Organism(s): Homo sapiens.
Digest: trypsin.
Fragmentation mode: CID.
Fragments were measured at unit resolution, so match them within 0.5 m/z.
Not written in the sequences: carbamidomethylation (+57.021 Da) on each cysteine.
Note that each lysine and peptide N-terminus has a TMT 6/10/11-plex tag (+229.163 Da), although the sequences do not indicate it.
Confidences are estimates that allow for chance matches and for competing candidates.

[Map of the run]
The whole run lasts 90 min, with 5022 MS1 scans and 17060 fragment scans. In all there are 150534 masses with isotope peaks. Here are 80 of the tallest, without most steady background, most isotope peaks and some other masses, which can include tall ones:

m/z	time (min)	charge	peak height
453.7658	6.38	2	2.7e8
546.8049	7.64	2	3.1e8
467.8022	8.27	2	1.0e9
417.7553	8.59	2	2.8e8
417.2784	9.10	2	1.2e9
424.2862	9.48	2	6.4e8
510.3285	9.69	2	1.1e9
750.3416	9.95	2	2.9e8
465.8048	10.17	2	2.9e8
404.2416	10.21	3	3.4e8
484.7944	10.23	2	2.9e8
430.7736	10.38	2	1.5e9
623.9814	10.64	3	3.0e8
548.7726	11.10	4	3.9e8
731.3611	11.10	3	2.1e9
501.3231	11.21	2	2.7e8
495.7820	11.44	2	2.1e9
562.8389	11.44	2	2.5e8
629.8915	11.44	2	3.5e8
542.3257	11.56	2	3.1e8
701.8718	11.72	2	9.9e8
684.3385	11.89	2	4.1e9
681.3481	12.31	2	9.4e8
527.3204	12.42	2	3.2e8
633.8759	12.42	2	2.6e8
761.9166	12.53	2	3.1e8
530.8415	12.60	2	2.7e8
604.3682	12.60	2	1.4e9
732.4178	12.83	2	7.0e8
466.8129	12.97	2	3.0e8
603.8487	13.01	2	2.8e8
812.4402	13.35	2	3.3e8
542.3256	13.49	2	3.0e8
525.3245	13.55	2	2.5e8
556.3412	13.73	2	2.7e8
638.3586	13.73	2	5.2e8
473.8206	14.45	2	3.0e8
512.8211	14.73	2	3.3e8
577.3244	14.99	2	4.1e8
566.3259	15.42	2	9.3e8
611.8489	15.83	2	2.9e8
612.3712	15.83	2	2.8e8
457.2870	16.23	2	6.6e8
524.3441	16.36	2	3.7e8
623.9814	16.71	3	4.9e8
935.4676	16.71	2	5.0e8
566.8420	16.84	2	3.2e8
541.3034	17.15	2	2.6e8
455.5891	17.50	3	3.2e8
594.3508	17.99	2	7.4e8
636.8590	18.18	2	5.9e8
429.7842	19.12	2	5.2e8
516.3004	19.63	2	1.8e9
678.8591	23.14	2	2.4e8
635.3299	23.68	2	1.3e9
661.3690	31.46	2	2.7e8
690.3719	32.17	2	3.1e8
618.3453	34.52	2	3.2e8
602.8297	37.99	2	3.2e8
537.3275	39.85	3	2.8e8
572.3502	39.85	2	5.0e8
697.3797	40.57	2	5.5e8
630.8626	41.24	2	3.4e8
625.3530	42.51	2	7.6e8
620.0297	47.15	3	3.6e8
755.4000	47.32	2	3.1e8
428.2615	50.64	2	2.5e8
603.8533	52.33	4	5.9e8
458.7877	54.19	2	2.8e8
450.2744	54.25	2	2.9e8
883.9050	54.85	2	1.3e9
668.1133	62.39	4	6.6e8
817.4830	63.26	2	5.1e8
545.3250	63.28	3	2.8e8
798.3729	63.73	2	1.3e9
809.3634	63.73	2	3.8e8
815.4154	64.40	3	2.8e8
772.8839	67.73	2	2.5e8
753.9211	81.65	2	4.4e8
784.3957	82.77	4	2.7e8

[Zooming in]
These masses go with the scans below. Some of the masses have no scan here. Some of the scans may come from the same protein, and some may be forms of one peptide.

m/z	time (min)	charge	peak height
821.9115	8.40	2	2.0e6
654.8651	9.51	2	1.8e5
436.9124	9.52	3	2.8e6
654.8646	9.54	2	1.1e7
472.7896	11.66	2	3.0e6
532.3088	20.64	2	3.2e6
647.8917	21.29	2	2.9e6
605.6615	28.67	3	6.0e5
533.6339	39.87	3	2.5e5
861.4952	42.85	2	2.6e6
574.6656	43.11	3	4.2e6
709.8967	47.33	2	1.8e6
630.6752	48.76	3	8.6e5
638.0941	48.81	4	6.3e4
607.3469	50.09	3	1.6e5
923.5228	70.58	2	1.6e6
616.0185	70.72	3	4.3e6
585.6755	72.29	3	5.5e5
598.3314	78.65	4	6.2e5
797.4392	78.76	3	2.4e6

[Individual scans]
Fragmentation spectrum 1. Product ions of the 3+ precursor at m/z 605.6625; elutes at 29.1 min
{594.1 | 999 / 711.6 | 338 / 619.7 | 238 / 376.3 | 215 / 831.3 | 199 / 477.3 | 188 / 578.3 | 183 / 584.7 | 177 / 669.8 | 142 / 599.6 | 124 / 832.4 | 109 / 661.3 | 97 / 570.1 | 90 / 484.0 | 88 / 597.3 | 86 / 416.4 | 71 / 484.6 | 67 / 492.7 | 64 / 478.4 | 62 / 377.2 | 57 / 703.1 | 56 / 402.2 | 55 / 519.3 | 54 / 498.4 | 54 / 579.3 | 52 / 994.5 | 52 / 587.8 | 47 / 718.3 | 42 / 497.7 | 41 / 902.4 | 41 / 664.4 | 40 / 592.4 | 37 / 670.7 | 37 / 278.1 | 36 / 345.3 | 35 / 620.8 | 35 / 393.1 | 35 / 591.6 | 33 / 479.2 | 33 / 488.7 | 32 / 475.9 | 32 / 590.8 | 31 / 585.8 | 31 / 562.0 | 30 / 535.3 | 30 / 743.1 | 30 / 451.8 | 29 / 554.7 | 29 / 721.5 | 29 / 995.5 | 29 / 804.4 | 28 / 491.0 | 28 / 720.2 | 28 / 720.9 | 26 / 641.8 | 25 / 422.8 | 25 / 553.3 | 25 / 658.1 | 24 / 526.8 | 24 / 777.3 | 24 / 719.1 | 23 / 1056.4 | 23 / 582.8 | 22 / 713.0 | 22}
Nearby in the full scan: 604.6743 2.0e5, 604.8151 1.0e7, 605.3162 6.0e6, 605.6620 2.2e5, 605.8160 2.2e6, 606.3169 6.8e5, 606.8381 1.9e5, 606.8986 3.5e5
Leading candidate: SCIAGIYNETTK
Confidence: confident, 99%
Fragment annotation:
376.3  y1
377.2  y1 isotope
477.3  y2
478.4  y2 isotope
484.0  y6-H2O++
492.7  y6++
554.7  b8++
578.3  y3
579.3  y3 isotope
599.6  p-H2O+++
619.7  b9++
661.3  b4
669.8  y10++ or b10++
711.6  b11-H2O++
718.3  b5
719.1  b5 isotope
804.4  y5-NH3
831.3  b6
832.4  b6 isotope
994.5  b7
995.5  b7 isotope

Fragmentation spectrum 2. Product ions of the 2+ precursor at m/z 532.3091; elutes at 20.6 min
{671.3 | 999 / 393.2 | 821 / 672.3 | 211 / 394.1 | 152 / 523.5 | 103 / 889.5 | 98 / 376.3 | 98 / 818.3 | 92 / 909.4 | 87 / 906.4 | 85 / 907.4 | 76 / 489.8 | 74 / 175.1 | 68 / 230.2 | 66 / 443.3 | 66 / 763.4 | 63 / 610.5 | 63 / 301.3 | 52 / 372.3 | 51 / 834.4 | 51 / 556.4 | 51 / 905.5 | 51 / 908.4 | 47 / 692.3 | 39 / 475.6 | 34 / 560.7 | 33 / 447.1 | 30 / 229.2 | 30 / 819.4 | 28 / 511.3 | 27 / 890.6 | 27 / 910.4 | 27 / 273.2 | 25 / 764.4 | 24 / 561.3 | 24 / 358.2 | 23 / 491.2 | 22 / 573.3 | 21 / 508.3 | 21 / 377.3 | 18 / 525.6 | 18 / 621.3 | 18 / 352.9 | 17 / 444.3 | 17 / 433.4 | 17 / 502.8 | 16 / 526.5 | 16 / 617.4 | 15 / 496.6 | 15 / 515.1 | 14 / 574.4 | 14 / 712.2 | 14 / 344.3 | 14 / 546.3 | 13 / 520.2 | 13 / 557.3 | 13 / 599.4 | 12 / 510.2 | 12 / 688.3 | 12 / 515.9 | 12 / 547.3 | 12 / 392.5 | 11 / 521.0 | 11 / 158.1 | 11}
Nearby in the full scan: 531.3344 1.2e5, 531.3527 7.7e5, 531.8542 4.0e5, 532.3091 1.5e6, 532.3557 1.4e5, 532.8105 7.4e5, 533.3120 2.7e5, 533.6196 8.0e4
Leading candidate: AAALDFAR
Confidence: confident, 99%
Fragment annotation:
175.1  y1
229.2  y2-NH3
273.2  a1
301.3  b1
372.3  b2
376.3  y3-NH3
377.3  y3-NH3 isotope
393.2  y3
394.1  y3 isotope
443.3  b3
444.3  b3 isotope
491.2  y4-NH3
508.3  y4
523.5  p-H2O++
556.4  b4
557.3  b4 isotope
671.3  b5
672.3  b5 isotope
692.3  y6
763.4  y7
764.4  y7 isotope
818.3  b6
819.4  b6 isotope
889.5  b7
890.6  b7 isotope

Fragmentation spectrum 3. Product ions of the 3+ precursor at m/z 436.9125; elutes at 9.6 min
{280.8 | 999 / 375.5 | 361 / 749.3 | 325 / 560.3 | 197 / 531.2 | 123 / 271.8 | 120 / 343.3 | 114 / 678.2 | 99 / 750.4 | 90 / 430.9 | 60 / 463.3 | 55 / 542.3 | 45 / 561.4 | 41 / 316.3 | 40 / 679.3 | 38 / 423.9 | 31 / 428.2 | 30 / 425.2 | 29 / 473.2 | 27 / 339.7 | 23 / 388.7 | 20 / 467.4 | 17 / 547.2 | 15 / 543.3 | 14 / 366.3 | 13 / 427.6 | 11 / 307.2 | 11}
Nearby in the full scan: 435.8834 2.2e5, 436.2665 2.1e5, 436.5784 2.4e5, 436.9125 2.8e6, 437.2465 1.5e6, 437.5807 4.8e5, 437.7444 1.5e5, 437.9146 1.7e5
Leading candidate: TTDMAPSK
Confidence: confident, 98%
Fragment annotation:
280.8  y3++
316.3  y4++
339.7  b4++
375.5  b5++
423.9  b6++
463.3  y2
542.3  y3-H2O
543.3  y3-H2O isotope
547.2  b3
560.3  y3
561.4  y3 isotope
678.2  b4
679.3  b4 isotope
749.3  b5
750.4  b5 isotope

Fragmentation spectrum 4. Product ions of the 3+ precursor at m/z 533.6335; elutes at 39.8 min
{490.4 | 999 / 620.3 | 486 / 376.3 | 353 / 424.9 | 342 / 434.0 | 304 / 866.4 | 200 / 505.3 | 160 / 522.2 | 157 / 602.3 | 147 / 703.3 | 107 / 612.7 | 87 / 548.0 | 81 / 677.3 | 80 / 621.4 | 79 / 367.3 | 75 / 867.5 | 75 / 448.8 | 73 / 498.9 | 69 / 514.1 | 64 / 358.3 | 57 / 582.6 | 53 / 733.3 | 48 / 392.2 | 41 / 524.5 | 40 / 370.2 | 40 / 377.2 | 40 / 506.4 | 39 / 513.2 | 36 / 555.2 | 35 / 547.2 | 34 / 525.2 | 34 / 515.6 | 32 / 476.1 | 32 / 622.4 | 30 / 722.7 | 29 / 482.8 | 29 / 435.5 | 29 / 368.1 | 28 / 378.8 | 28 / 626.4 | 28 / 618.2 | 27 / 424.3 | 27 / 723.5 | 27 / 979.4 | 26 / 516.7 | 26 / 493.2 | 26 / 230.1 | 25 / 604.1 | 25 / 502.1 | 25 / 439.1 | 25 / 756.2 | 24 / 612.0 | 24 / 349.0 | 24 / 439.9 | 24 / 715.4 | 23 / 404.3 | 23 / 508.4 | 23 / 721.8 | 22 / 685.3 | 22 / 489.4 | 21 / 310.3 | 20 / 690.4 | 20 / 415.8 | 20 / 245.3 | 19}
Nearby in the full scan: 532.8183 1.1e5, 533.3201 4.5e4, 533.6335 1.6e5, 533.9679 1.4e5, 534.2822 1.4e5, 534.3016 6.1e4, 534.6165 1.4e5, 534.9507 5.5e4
Leading candidate: M[Oxidation]ENDMKK
Confidence: fairly confident, 90%
Fragment annotation:
376.3  y1
424.9  b5-H2O++
434.0  b5++
490.4  y4++
602.3  b3-H2O
612.0  y6++
612.7  b6++
620.3  b3
621.4  b3 isotope
866.4  b5
867.5  b5 isotope

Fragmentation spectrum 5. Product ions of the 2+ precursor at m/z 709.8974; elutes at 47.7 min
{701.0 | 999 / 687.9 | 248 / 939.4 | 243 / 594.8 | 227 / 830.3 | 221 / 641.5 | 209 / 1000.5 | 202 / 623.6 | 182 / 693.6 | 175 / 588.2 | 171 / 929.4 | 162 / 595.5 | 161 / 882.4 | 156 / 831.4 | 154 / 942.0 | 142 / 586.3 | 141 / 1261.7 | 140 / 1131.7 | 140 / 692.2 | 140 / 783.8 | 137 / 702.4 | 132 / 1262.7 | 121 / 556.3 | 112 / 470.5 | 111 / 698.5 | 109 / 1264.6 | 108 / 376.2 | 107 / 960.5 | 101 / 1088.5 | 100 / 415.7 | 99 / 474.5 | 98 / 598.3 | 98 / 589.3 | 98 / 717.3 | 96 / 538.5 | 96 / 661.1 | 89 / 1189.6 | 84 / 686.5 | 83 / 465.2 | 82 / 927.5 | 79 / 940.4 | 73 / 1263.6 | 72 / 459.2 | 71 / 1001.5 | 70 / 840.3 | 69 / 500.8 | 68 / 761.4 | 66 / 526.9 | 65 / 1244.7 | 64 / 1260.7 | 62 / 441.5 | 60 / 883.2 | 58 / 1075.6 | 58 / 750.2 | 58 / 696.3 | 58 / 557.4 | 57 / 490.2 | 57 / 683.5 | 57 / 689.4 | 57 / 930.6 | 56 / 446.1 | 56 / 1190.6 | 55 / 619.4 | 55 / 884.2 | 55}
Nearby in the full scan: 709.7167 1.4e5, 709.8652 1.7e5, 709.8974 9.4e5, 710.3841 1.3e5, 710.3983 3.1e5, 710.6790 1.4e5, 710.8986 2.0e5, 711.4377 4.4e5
Leading candidate: TQEELVAMLR
Confidence: confident, 99%
Fragment annotation:
459.2  b2
490.2  y4
588.2  b3
689.4  a4
701.0  p-H2O++
702.4  y6
717.3  b4
830.3  b5
831.4  y7
929.4  b6
930.6  b6 isotope
960.5  y8
1000.5  b7
1001.5  b7 isotope
1088.5  y9
1131.7  b8
1244.7  b9

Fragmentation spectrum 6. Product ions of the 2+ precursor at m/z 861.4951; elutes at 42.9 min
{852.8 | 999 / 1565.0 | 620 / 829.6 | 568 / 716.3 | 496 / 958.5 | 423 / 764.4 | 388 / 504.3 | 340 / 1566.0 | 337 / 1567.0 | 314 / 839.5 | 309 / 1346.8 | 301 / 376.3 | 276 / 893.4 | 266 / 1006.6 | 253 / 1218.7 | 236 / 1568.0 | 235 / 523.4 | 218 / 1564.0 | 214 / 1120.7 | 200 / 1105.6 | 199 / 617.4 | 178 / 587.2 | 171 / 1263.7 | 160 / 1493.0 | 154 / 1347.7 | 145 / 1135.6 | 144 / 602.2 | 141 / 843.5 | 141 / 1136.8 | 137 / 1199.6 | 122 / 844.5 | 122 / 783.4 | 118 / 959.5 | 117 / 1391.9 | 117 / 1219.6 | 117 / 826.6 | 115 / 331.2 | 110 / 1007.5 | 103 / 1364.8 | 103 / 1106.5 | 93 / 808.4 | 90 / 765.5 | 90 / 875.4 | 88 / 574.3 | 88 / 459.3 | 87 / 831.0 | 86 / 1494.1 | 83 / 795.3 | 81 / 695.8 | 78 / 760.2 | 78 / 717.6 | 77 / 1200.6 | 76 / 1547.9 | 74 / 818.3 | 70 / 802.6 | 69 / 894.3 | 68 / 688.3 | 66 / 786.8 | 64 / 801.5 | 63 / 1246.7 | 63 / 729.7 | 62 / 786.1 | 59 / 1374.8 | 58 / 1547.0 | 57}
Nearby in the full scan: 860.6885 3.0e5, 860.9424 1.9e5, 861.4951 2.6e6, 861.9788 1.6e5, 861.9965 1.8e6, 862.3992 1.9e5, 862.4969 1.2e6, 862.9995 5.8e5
Leading candidate: TQQEIEFLQK
Confidence: confident, 99%
Fragment annotation:
331.2  b1
376.3  y1
459.3  b2
504.3  y2
587.2  b3
617.4  y3
688.3  a4
716.3  b4
764.4  y4
765.5  y4 isotope
801.5  a5
829.6  b5
852.8  p-H2O++
893.4  y5
894.3  y5 isotope
958.5  b6
959.5  b6 isotope
1006.6  y6
1007.5  y6 isotope
1105.6  b7
1106.5  b7 isotope
1135.6  y7
1218.7  b8
1219.6  b8 isotope
1246.7  y8-NH3
1263.7  y8
1346.8  b9
1347.7  b9 isotope
1374.8  y9-NH3
1391.9  y9

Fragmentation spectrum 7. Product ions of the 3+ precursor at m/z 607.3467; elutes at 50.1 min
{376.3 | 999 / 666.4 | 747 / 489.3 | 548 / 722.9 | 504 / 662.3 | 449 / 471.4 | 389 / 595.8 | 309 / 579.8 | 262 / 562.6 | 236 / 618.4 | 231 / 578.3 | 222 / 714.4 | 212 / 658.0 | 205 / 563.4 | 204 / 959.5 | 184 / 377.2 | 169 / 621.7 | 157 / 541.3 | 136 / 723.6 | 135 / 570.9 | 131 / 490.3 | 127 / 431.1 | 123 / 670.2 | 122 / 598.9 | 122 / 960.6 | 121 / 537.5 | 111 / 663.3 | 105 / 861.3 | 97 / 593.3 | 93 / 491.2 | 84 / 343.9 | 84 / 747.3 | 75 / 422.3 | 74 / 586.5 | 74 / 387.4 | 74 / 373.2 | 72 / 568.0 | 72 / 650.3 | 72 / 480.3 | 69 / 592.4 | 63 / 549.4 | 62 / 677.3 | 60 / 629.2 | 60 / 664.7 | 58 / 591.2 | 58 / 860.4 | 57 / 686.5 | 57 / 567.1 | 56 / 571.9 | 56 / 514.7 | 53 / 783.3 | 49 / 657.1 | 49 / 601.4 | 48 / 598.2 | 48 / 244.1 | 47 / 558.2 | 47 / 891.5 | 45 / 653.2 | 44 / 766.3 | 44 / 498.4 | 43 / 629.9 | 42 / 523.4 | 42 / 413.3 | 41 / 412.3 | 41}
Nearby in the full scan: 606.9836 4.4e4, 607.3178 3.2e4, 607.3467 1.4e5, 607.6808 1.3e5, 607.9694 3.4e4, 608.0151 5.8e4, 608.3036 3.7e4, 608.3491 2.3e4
Leading candidate: TSMLPTVNEELK
Confidence: confident, 99%
Fragment annotation:
376.3  y1
377.2  y1 isotope
431.1  b6++ or y5++
471.4  b7-H2O++ or y2-H2O
480.3  b7++
489.3  y2
490.3  y2 isotope
537.5  b8++
549.4  b3
570.9  y8-H2O++
579.8  y8++
618.4  y3
662.3  b4
663.3  b4 isotope
666.4  b10++
722.9  b11++
747.3  y4
860.4  b6
959.5  b7

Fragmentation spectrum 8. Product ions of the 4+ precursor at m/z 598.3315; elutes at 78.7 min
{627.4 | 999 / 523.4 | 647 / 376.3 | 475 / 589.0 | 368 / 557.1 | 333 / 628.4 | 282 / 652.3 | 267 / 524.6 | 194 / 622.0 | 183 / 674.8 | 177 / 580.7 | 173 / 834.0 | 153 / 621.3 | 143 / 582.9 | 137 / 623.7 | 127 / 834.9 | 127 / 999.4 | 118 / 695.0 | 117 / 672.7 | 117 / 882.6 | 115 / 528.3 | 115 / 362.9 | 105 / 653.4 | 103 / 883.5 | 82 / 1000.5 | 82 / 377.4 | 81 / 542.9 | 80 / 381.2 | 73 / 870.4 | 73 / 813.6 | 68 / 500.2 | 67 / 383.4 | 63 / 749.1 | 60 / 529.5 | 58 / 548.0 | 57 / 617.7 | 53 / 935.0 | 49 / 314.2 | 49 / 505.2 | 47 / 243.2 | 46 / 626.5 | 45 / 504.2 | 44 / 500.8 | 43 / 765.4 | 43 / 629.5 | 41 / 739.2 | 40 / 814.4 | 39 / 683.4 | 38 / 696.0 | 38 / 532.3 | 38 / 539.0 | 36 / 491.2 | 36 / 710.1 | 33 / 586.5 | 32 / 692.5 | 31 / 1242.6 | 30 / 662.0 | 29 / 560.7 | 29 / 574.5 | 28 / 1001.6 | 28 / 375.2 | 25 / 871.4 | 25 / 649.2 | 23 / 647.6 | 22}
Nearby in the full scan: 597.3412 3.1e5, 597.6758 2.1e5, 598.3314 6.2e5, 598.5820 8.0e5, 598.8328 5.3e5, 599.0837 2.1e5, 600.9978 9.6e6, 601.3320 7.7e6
Leading candidate: LGQVPPGESVTAMELEFK
Confidence: confident, 99%
Fragment annotation:
362.9  b5++
376.3  y1
377.4  y1 isotope
523.4  y2
524.6  y2 isotope
528.3  b3
548.0  b9++
627.4  b4
628.4  b4 isotope
652.3  y3
653.4  y3 isotope
692.5  y10++
765.4  y4
813.6  b14++
834.0  y13++
882.6  y14++
999.4  b17-H2O++ or b17-NH3++

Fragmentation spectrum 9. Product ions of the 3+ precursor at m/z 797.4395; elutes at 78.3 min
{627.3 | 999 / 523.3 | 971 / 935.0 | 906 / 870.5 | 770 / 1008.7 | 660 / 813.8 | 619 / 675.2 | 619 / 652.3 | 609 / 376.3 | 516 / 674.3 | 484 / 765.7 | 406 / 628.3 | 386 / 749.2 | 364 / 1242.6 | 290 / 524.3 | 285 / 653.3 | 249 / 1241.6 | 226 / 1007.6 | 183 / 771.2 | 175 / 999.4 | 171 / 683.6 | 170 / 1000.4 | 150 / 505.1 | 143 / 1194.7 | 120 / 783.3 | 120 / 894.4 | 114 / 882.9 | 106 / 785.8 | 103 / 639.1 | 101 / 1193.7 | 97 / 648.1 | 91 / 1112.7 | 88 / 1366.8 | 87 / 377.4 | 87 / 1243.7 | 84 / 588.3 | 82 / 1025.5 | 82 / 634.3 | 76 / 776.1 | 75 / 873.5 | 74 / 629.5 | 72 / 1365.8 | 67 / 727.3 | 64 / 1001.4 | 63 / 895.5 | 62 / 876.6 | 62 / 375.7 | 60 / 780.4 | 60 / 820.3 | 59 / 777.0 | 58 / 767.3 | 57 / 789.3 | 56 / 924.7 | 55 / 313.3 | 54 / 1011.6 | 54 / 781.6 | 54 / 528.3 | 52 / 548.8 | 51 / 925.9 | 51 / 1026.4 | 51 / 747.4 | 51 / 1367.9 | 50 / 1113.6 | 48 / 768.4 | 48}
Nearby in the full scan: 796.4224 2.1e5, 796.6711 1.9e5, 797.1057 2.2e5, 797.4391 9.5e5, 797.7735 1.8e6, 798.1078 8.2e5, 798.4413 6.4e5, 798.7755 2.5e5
The same neutral mass as scan 8, in a different charge state and at about the same time. Shared peaks include scan 8's b3, b4, b14++, y1, y2, y3, y4 and y14++.
Leading candidate: LGQVPPGESVTAMELEFK
Confidence: confident, 99%
Fragment annotation:
376.3  y1
377.4  y1 isotope
523.3  y2
524.3  y2 isotope
528.3  b3
548.8  y7++
588.3  b10-H2O++
627.3  b4
628.3  b4 isotope
634.3  y3-H2O
639.1  b11-H2O++
648.1  b11++
652.3  y3
653.3  y3 isotope
674.3  b12-H2O++
683.6  b12++ or y10-H2O++
747.4  y4-H2O
749.2  b13++
765.7  y4
785.8  y12++
813.8  b14++
873.5  y14-H2O++
876.6  y5-H2O
882.9  y14++
894.4  y5
895.5  y5 isotope
935.0  b16++
1007.6  b8
1025.5  y6
1026.4  y6 isotope
1193.7  b10
1365.8  b12
1366.8  y10-NH3
1367.9  y10-NH3 isotope

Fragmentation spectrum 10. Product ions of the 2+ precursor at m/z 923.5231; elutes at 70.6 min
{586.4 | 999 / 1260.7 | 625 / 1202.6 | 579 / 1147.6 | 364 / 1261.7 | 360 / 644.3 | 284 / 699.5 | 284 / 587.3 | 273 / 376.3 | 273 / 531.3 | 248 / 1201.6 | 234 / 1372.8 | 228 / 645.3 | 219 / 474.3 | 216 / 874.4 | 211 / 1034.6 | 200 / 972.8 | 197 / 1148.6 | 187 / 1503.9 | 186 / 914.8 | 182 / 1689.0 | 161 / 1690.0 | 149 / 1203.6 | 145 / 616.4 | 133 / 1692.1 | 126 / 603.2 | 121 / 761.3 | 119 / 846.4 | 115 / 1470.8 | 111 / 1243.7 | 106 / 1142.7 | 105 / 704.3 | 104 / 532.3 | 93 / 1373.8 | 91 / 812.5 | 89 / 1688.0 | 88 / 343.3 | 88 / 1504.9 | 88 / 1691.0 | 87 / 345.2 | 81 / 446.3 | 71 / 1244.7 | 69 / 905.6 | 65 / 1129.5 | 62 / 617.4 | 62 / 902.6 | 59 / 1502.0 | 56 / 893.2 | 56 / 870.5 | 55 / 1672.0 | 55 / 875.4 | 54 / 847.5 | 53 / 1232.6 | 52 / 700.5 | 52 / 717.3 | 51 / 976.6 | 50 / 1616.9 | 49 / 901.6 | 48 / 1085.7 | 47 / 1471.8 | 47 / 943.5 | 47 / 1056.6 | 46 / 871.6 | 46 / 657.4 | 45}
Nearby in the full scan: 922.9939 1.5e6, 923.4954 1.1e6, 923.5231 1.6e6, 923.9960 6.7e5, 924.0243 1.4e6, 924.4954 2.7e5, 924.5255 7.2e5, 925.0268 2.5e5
Leading candidate: DEETGLCLLPLK
Confidence: confident, 99%
Fragment annotation:
345.2  b1
376.3  y1
446.3  a2
474.3  b2
586.4  y3
587.3  y3 isotope
603.2  b3
699.5  y4
700.5  y4 isotope
704.3  b4
761.3  b5
812.5  y5
846.4  a6
874.4  b6
875.4  b6 isotope
914.8  p-H2O++
972.8  y6
1034.6  b7
1085.7  y7
1129.5  b8-H2O
1142.7  y8
1147.6  b8
1148.6  b8 isotope
1232.6  a9
1243.7  y9
1244.7  y9 isotope
1260.7  b9
1261.7  b9 isotope
1372.8  y10
1373.8  y10 isotope
1470.8  b11
1471.8  b11 isotope
1502.0  y11

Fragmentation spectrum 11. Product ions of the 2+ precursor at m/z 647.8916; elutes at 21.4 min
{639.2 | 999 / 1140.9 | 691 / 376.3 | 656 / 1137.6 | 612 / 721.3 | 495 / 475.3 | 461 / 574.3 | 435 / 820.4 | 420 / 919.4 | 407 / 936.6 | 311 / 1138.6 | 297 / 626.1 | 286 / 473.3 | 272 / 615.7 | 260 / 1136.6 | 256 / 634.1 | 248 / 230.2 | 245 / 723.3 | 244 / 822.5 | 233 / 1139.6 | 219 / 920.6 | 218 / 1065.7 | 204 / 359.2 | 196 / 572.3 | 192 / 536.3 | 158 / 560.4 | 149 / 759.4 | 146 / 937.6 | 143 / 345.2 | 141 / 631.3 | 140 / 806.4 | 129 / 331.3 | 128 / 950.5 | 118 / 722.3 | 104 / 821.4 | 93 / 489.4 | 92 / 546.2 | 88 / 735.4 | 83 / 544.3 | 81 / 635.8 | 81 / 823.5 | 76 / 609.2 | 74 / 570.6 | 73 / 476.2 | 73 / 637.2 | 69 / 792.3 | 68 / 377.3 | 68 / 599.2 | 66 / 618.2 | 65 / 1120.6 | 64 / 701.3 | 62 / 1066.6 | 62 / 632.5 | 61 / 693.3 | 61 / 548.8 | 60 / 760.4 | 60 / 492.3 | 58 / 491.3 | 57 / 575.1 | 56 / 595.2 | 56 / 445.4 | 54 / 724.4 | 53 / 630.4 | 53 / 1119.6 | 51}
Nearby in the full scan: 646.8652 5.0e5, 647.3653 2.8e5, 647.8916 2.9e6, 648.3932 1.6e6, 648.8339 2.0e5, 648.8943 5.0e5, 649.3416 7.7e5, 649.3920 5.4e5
Leading candidate: ENTFVVK
Confidence: fairly confident, 85%
Competing matches: DQVYALK (doubtful, 10%)
Different peptides fit this precursor.
Fragment annotation (top candidate):
331.3  a1
359.2  b1
376.3  y1
377.3  y1 isotope
445.4  a2
473.3  b2
475.3  y2
476.2  y2 isotope
546.2  a3
574.3  b3 or y3
639.2  p-H2O++
693.3  a4
721.3  b4 or y4
792.3  a5
820.4  b5
821.4  b5 isotope
822.5  y5
823.5  y5 isotope
919.4  b6
920.6  b6 isotope
936.6  y6
937.6  y6 isotope

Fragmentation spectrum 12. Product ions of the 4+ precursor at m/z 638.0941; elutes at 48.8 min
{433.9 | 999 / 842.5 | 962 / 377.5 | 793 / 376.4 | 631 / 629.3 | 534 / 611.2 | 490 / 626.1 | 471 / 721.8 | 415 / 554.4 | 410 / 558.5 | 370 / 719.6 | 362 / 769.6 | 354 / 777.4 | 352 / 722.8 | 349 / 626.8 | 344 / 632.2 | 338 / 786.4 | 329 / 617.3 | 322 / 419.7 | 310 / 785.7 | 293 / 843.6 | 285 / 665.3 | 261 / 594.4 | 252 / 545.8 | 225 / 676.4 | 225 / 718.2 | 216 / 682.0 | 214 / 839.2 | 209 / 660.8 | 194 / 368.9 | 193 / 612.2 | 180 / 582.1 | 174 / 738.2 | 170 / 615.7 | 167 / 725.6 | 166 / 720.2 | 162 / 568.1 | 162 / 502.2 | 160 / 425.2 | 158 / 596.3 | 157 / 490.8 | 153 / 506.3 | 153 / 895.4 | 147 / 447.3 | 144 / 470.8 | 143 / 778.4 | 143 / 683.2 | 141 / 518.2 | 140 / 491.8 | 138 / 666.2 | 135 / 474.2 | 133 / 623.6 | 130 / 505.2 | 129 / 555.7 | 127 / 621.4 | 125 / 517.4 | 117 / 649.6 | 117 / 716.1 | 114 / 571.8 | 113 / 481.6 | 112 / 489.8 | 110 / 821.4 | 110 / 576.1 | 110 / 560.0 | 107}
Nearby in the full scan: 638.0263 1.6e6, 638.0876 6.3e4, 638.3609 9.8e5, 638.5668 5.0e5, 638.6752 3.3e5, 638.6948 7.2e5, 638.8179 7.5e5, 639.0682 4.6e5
Leading candidate: SANHNILQIVDVCHDVEK
Confidence: confident, 99%
Fragment annotation:
376.4  y1
377.5  b5++
433.9  b6++
474.2  a3
502.2  b3
505.2  y2
554.4  b8++
558.5  y7++
611.2  b9++ or b14+++
665.3  y9++
718.2  b11++
719.6  y4
721.8  y10++ or y16+++
786.4  y11++
842.5  y12++

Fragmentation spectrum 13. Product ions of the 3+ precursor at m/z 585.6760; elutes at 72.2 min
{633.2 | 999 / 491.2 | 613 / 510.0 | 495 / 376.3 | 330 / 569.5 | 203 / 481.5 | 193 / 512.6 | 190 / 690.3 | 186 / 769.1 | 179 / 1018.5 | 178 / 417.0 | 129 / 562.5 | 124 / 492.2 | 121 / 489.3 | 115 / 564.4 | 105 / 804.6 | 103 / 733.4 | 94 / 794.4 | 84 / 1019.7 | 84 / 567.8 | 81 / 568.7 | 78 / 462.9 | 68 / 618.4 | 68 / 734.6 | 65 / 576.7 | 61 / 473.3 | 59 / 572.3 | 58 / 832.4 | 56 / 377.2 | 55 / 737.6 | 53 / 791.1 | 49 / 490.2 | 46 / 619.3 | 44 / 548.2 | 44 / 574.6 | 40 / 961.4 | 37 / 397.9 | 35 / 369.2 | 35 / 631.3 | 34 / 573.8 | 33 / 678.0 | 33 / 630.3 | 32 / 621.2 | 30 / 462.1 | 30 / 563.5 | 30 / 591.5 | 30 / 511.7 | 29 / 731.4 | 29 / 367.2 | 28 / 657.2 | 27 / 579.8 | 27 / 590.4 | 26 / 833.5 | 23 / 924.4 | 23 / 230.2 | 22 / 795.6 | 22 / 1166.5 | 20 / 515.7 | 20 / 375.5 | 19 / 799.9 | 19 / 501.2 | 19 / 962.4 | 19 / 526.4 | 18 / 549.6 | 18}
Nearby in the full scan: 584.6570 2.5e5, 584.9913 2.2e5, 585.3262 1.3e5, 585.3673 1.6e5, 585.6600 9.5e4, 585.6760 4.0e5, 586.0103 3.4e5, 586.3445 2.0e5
Leading candidate: VLYQVEGFVDK
Confidence: confident, 99%
Fragment annotation:
369.2  y4++
376.3  y1
377.2  y1 isotope
397.9  y5++
417.0  b5++
462.1  y6++
473.3  y2-H2O
481.5  b6++
491.2  y2
492.2  y2 isotope
510.0  b7++
511.7  y7++
572.3  y3-H2O
590.4  y3
633.2  b9++
657.2  y9++
690.3  b10++
733.4  b4
794.4  y5
795.6  y5 isotope
832.4  b5
833.5  b5 isotope
961.4  b6
962.4  b6 isotope
1018.5  b7
1019.7  b7 isotope

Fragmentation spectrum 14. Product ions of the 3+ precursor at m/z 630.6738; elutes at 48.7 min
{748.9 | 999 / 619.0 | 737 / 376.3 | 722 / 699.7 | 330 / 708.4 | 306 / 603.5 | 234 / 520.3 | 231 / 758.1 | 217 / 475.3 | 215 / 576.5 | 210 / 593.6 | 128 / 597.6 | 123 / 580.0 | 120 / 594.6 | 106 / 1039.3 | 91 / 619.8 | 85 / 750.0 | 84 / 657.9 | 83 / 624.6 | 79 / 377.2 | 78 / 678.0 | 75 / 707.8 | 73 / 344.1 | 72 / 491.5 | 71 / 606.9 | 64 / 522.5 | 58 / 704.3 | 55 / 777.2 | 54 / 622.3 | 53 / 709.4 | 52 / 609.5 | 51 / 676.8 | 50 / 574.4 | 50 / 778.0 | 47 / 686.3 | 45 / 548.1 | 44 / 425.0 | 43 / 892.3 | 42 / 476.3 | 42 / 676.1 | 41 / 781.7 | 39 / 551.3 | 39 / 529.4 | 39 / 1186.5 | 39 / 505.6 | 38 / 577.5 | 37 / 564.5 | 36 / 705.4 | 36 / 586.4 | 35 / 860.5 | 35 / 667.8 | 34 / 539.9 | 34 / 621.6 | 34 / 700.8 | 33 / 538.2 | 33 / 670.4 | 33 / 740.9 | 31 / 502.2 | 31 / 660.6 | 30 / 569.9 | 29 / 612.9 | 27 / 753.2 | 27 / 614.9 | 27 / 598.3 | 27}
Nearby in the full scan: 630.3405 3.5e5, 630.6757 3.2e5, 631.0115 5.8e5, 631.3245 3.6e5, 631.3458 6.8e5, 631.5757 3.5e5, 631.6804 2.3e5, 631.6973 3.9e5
Leading candidate: YEGVVDM[Oxidation]FQTVK
Confidence: confident, 99%
Fragment annotation:
376.3  y1
377.2  y1 isotope
475.3  y2
476.3  y2 isotope
520.3  b7++
551.3  a3
576.5  y3
577.5  y3 isotope
593.6  b8++
606.9  y8++
657.9  b9++
699.7  b10-H2O++
704.3  y4
708.4  b10++
748.9  b11-H2O++
758.1  b11++
892.3  b6
1039.3  b7
1186.5  b8

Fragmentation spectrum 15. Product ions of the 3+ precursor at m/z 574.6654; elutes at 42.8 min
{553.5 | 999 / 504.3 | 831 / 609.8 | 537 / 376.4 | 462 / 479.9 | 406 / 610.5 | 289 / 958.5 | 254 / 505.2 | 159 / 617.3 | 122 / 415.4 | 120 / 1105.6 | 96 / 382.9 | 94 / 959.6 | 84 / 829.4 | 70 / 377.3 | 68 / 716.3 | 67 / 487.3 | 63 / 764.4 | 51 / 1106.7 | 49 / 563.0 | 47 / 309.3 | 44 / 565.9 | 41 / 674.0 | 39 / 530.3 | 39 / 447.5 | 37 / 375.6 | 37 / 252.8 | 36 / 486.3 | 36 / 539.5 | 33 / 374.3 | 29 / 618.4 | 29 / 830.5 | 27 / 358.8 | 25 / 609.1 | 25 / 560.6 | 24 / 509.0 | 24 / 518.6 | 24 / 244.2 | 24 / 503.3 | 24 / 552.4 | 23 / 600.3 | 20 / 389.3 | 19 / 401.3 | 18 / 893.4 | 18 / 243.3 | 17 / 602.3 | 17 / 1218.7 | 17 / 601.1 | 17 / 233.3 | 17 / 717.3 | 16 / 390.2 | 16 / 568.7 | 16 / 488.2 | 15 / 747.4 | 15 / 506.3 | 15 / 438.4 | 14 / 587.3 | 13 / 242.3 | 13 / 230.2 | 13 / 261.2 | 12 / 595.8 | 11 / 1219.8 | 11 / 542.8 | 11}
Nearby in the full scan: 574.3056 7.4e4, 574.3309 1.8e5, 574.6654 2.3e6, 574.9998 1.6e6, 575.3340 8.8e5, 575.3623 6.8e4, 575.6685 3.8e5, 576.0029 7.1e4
Same neutral mass as scan 6, at another charge and at about the same time. Recurring here: that scan's b5, b6, b7, y1, y2, y3, y4 and y5.
Leading candidate: TQQEIEFLQK
Confidence: confident, 99%
Fragment annotation:
252.8  y2++
309.3  y3++
376.4  y1
377.3  y1 isotope
382.9  y4++
415.4  b5++
447.5  y5++
479.9  b6++
486.3  y2-H2O
487.3  y2-NH3
488.2  y2-NH3 isotope
504.3  y2
505.2  y2 isotope
553.5  b7++
587.3  b3
609.8  b8++
617.3  y3
618.4  y3 isotope
674.0  b9++
716.3  b4
717.3  b4 isotope
764.4  y4
829.4  b5
830.5  b5 isotope
893.4  y5
958.5  b6
959.6  b6 isotope
1105.6  b7
1106.7  b7 isotope

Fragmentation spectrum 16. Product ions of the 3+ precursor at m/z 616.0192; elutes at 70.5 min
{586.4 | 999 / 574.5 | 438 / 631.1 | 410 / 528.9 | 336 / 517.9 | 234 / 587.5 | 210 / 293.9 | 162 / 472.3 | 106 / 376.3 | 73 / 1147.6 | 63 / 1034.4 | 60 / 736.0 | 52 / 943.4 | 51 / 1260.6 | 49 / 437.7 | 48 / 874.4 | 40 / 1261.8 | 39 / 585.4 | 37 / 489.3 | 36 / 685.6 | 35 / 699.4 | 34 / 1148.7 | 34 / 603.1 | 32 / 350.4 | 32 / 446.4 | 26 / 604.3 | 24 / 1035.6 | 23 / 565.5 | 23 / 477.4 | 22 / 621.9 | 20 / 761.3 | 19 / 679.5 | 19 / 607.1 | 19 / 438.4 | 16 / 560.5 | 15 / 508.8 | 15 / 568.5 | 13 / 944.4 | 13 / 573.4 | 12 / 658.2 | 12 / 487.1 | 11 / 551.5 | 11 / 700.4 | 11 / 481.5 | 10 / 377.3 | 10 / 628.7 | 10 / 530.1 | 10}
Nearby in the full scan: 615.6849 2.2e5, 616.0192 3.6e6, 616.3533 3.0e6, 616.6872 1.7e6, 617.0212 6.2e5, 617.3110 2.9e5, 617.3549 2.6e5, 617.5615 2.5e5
Same neutral mass as scan 10, at another charge and at about the same time. The peaks in common include that scan's b5, b6, b7, b8, b9, y1, y3 and y4.
Leading candidate: DEETGLCLLPLK
Confidence: confident, 99%
Fragment annotation:
293.9  y3++
350.4  y4++
376.3  y1
377.3  y1 isotope
437.7  b6++
472.3  y2-NH3
489.3  y2
517.9  b7++
574.5  b8++
585.4  b3-H2O
586.4  y3
587.5  y3 isotope
621.9  b9-H2O++
631.1  b9++
699.4  y4
700.4  y4 isotope
736.0  b11++
761.3  b5
874.4  b6
1034.4  b7
1035.6  b7 isotope
1147.6  b8
1148.7  b8 isotope
1260.6  b9
1261.8  b9 isotope

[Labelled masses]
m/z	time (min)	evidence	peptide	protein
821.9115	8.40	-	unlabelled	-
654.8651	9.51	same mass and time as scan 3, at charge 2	TTDMAPSK	MAP4
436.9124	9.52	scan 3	TTDMAPSK	MAP4
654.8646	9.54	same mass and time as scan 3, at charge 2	TTDMAPSK	MAP4
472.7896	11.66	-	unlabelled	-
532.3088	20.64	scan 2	AAALDFAR	SH2B1
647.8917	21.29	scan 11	ENTFVVK	SH2B1
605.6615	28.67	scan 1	SCIAGIYNETTK	DSP
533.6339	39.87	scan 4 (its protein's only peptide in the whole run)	M[Oxidation]ENDMKK	AXDND1 (rests on one peptide)
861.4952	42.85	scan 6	TQQEIEFLQK	AGFG1
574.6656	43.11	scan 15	TQQEIEFLQK	AGFG1
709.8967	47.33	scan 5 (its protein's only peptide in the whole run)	TQEELVAMLR	PARD3B (rests on one peptide)
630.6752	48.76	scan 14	YEGVVDM[Oxidation]FQTVK	PTPRF
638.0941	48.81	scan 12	SANHNILQIVDVCHDVEK	DDX5
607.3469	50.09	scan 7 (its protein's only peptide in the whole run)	TSMLPTVNEELK	CALHM5 (rests on one peptide)
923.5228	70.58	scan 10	DEETGLCLLPLK	DSP
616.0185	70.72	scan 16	DEETGLCLLPLK	DSP
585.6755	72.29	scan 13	VLYQVEGFVDK	MYO1B
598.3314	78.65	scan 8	LGQVPPGESVTAMELEFK	PTPRF
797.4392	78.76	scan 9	LGQVPPGESVTAMELEFK	PTPRF

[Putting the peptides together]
- Scans 1, 10 and 16: 2 peptides of Desmoplakin (DSP, P15924). These scans cover residues 2258-2269 and 2436-2447 of its 2871 residues.
- Scans 2 and 11: 2 peptides of SH2B adapter protein 1 (SH2B1, Q9NRF2). These scans cover residues 36-43 and 341-347 of its 756 residues.
- Scans 8, 9 and 14: 2 peptides of Receptor-type tyrosine-protein phosphatase F (PTPRF, P10586). These scans cover residues 1627-1644 and 1861-1872 of its 1907 residues.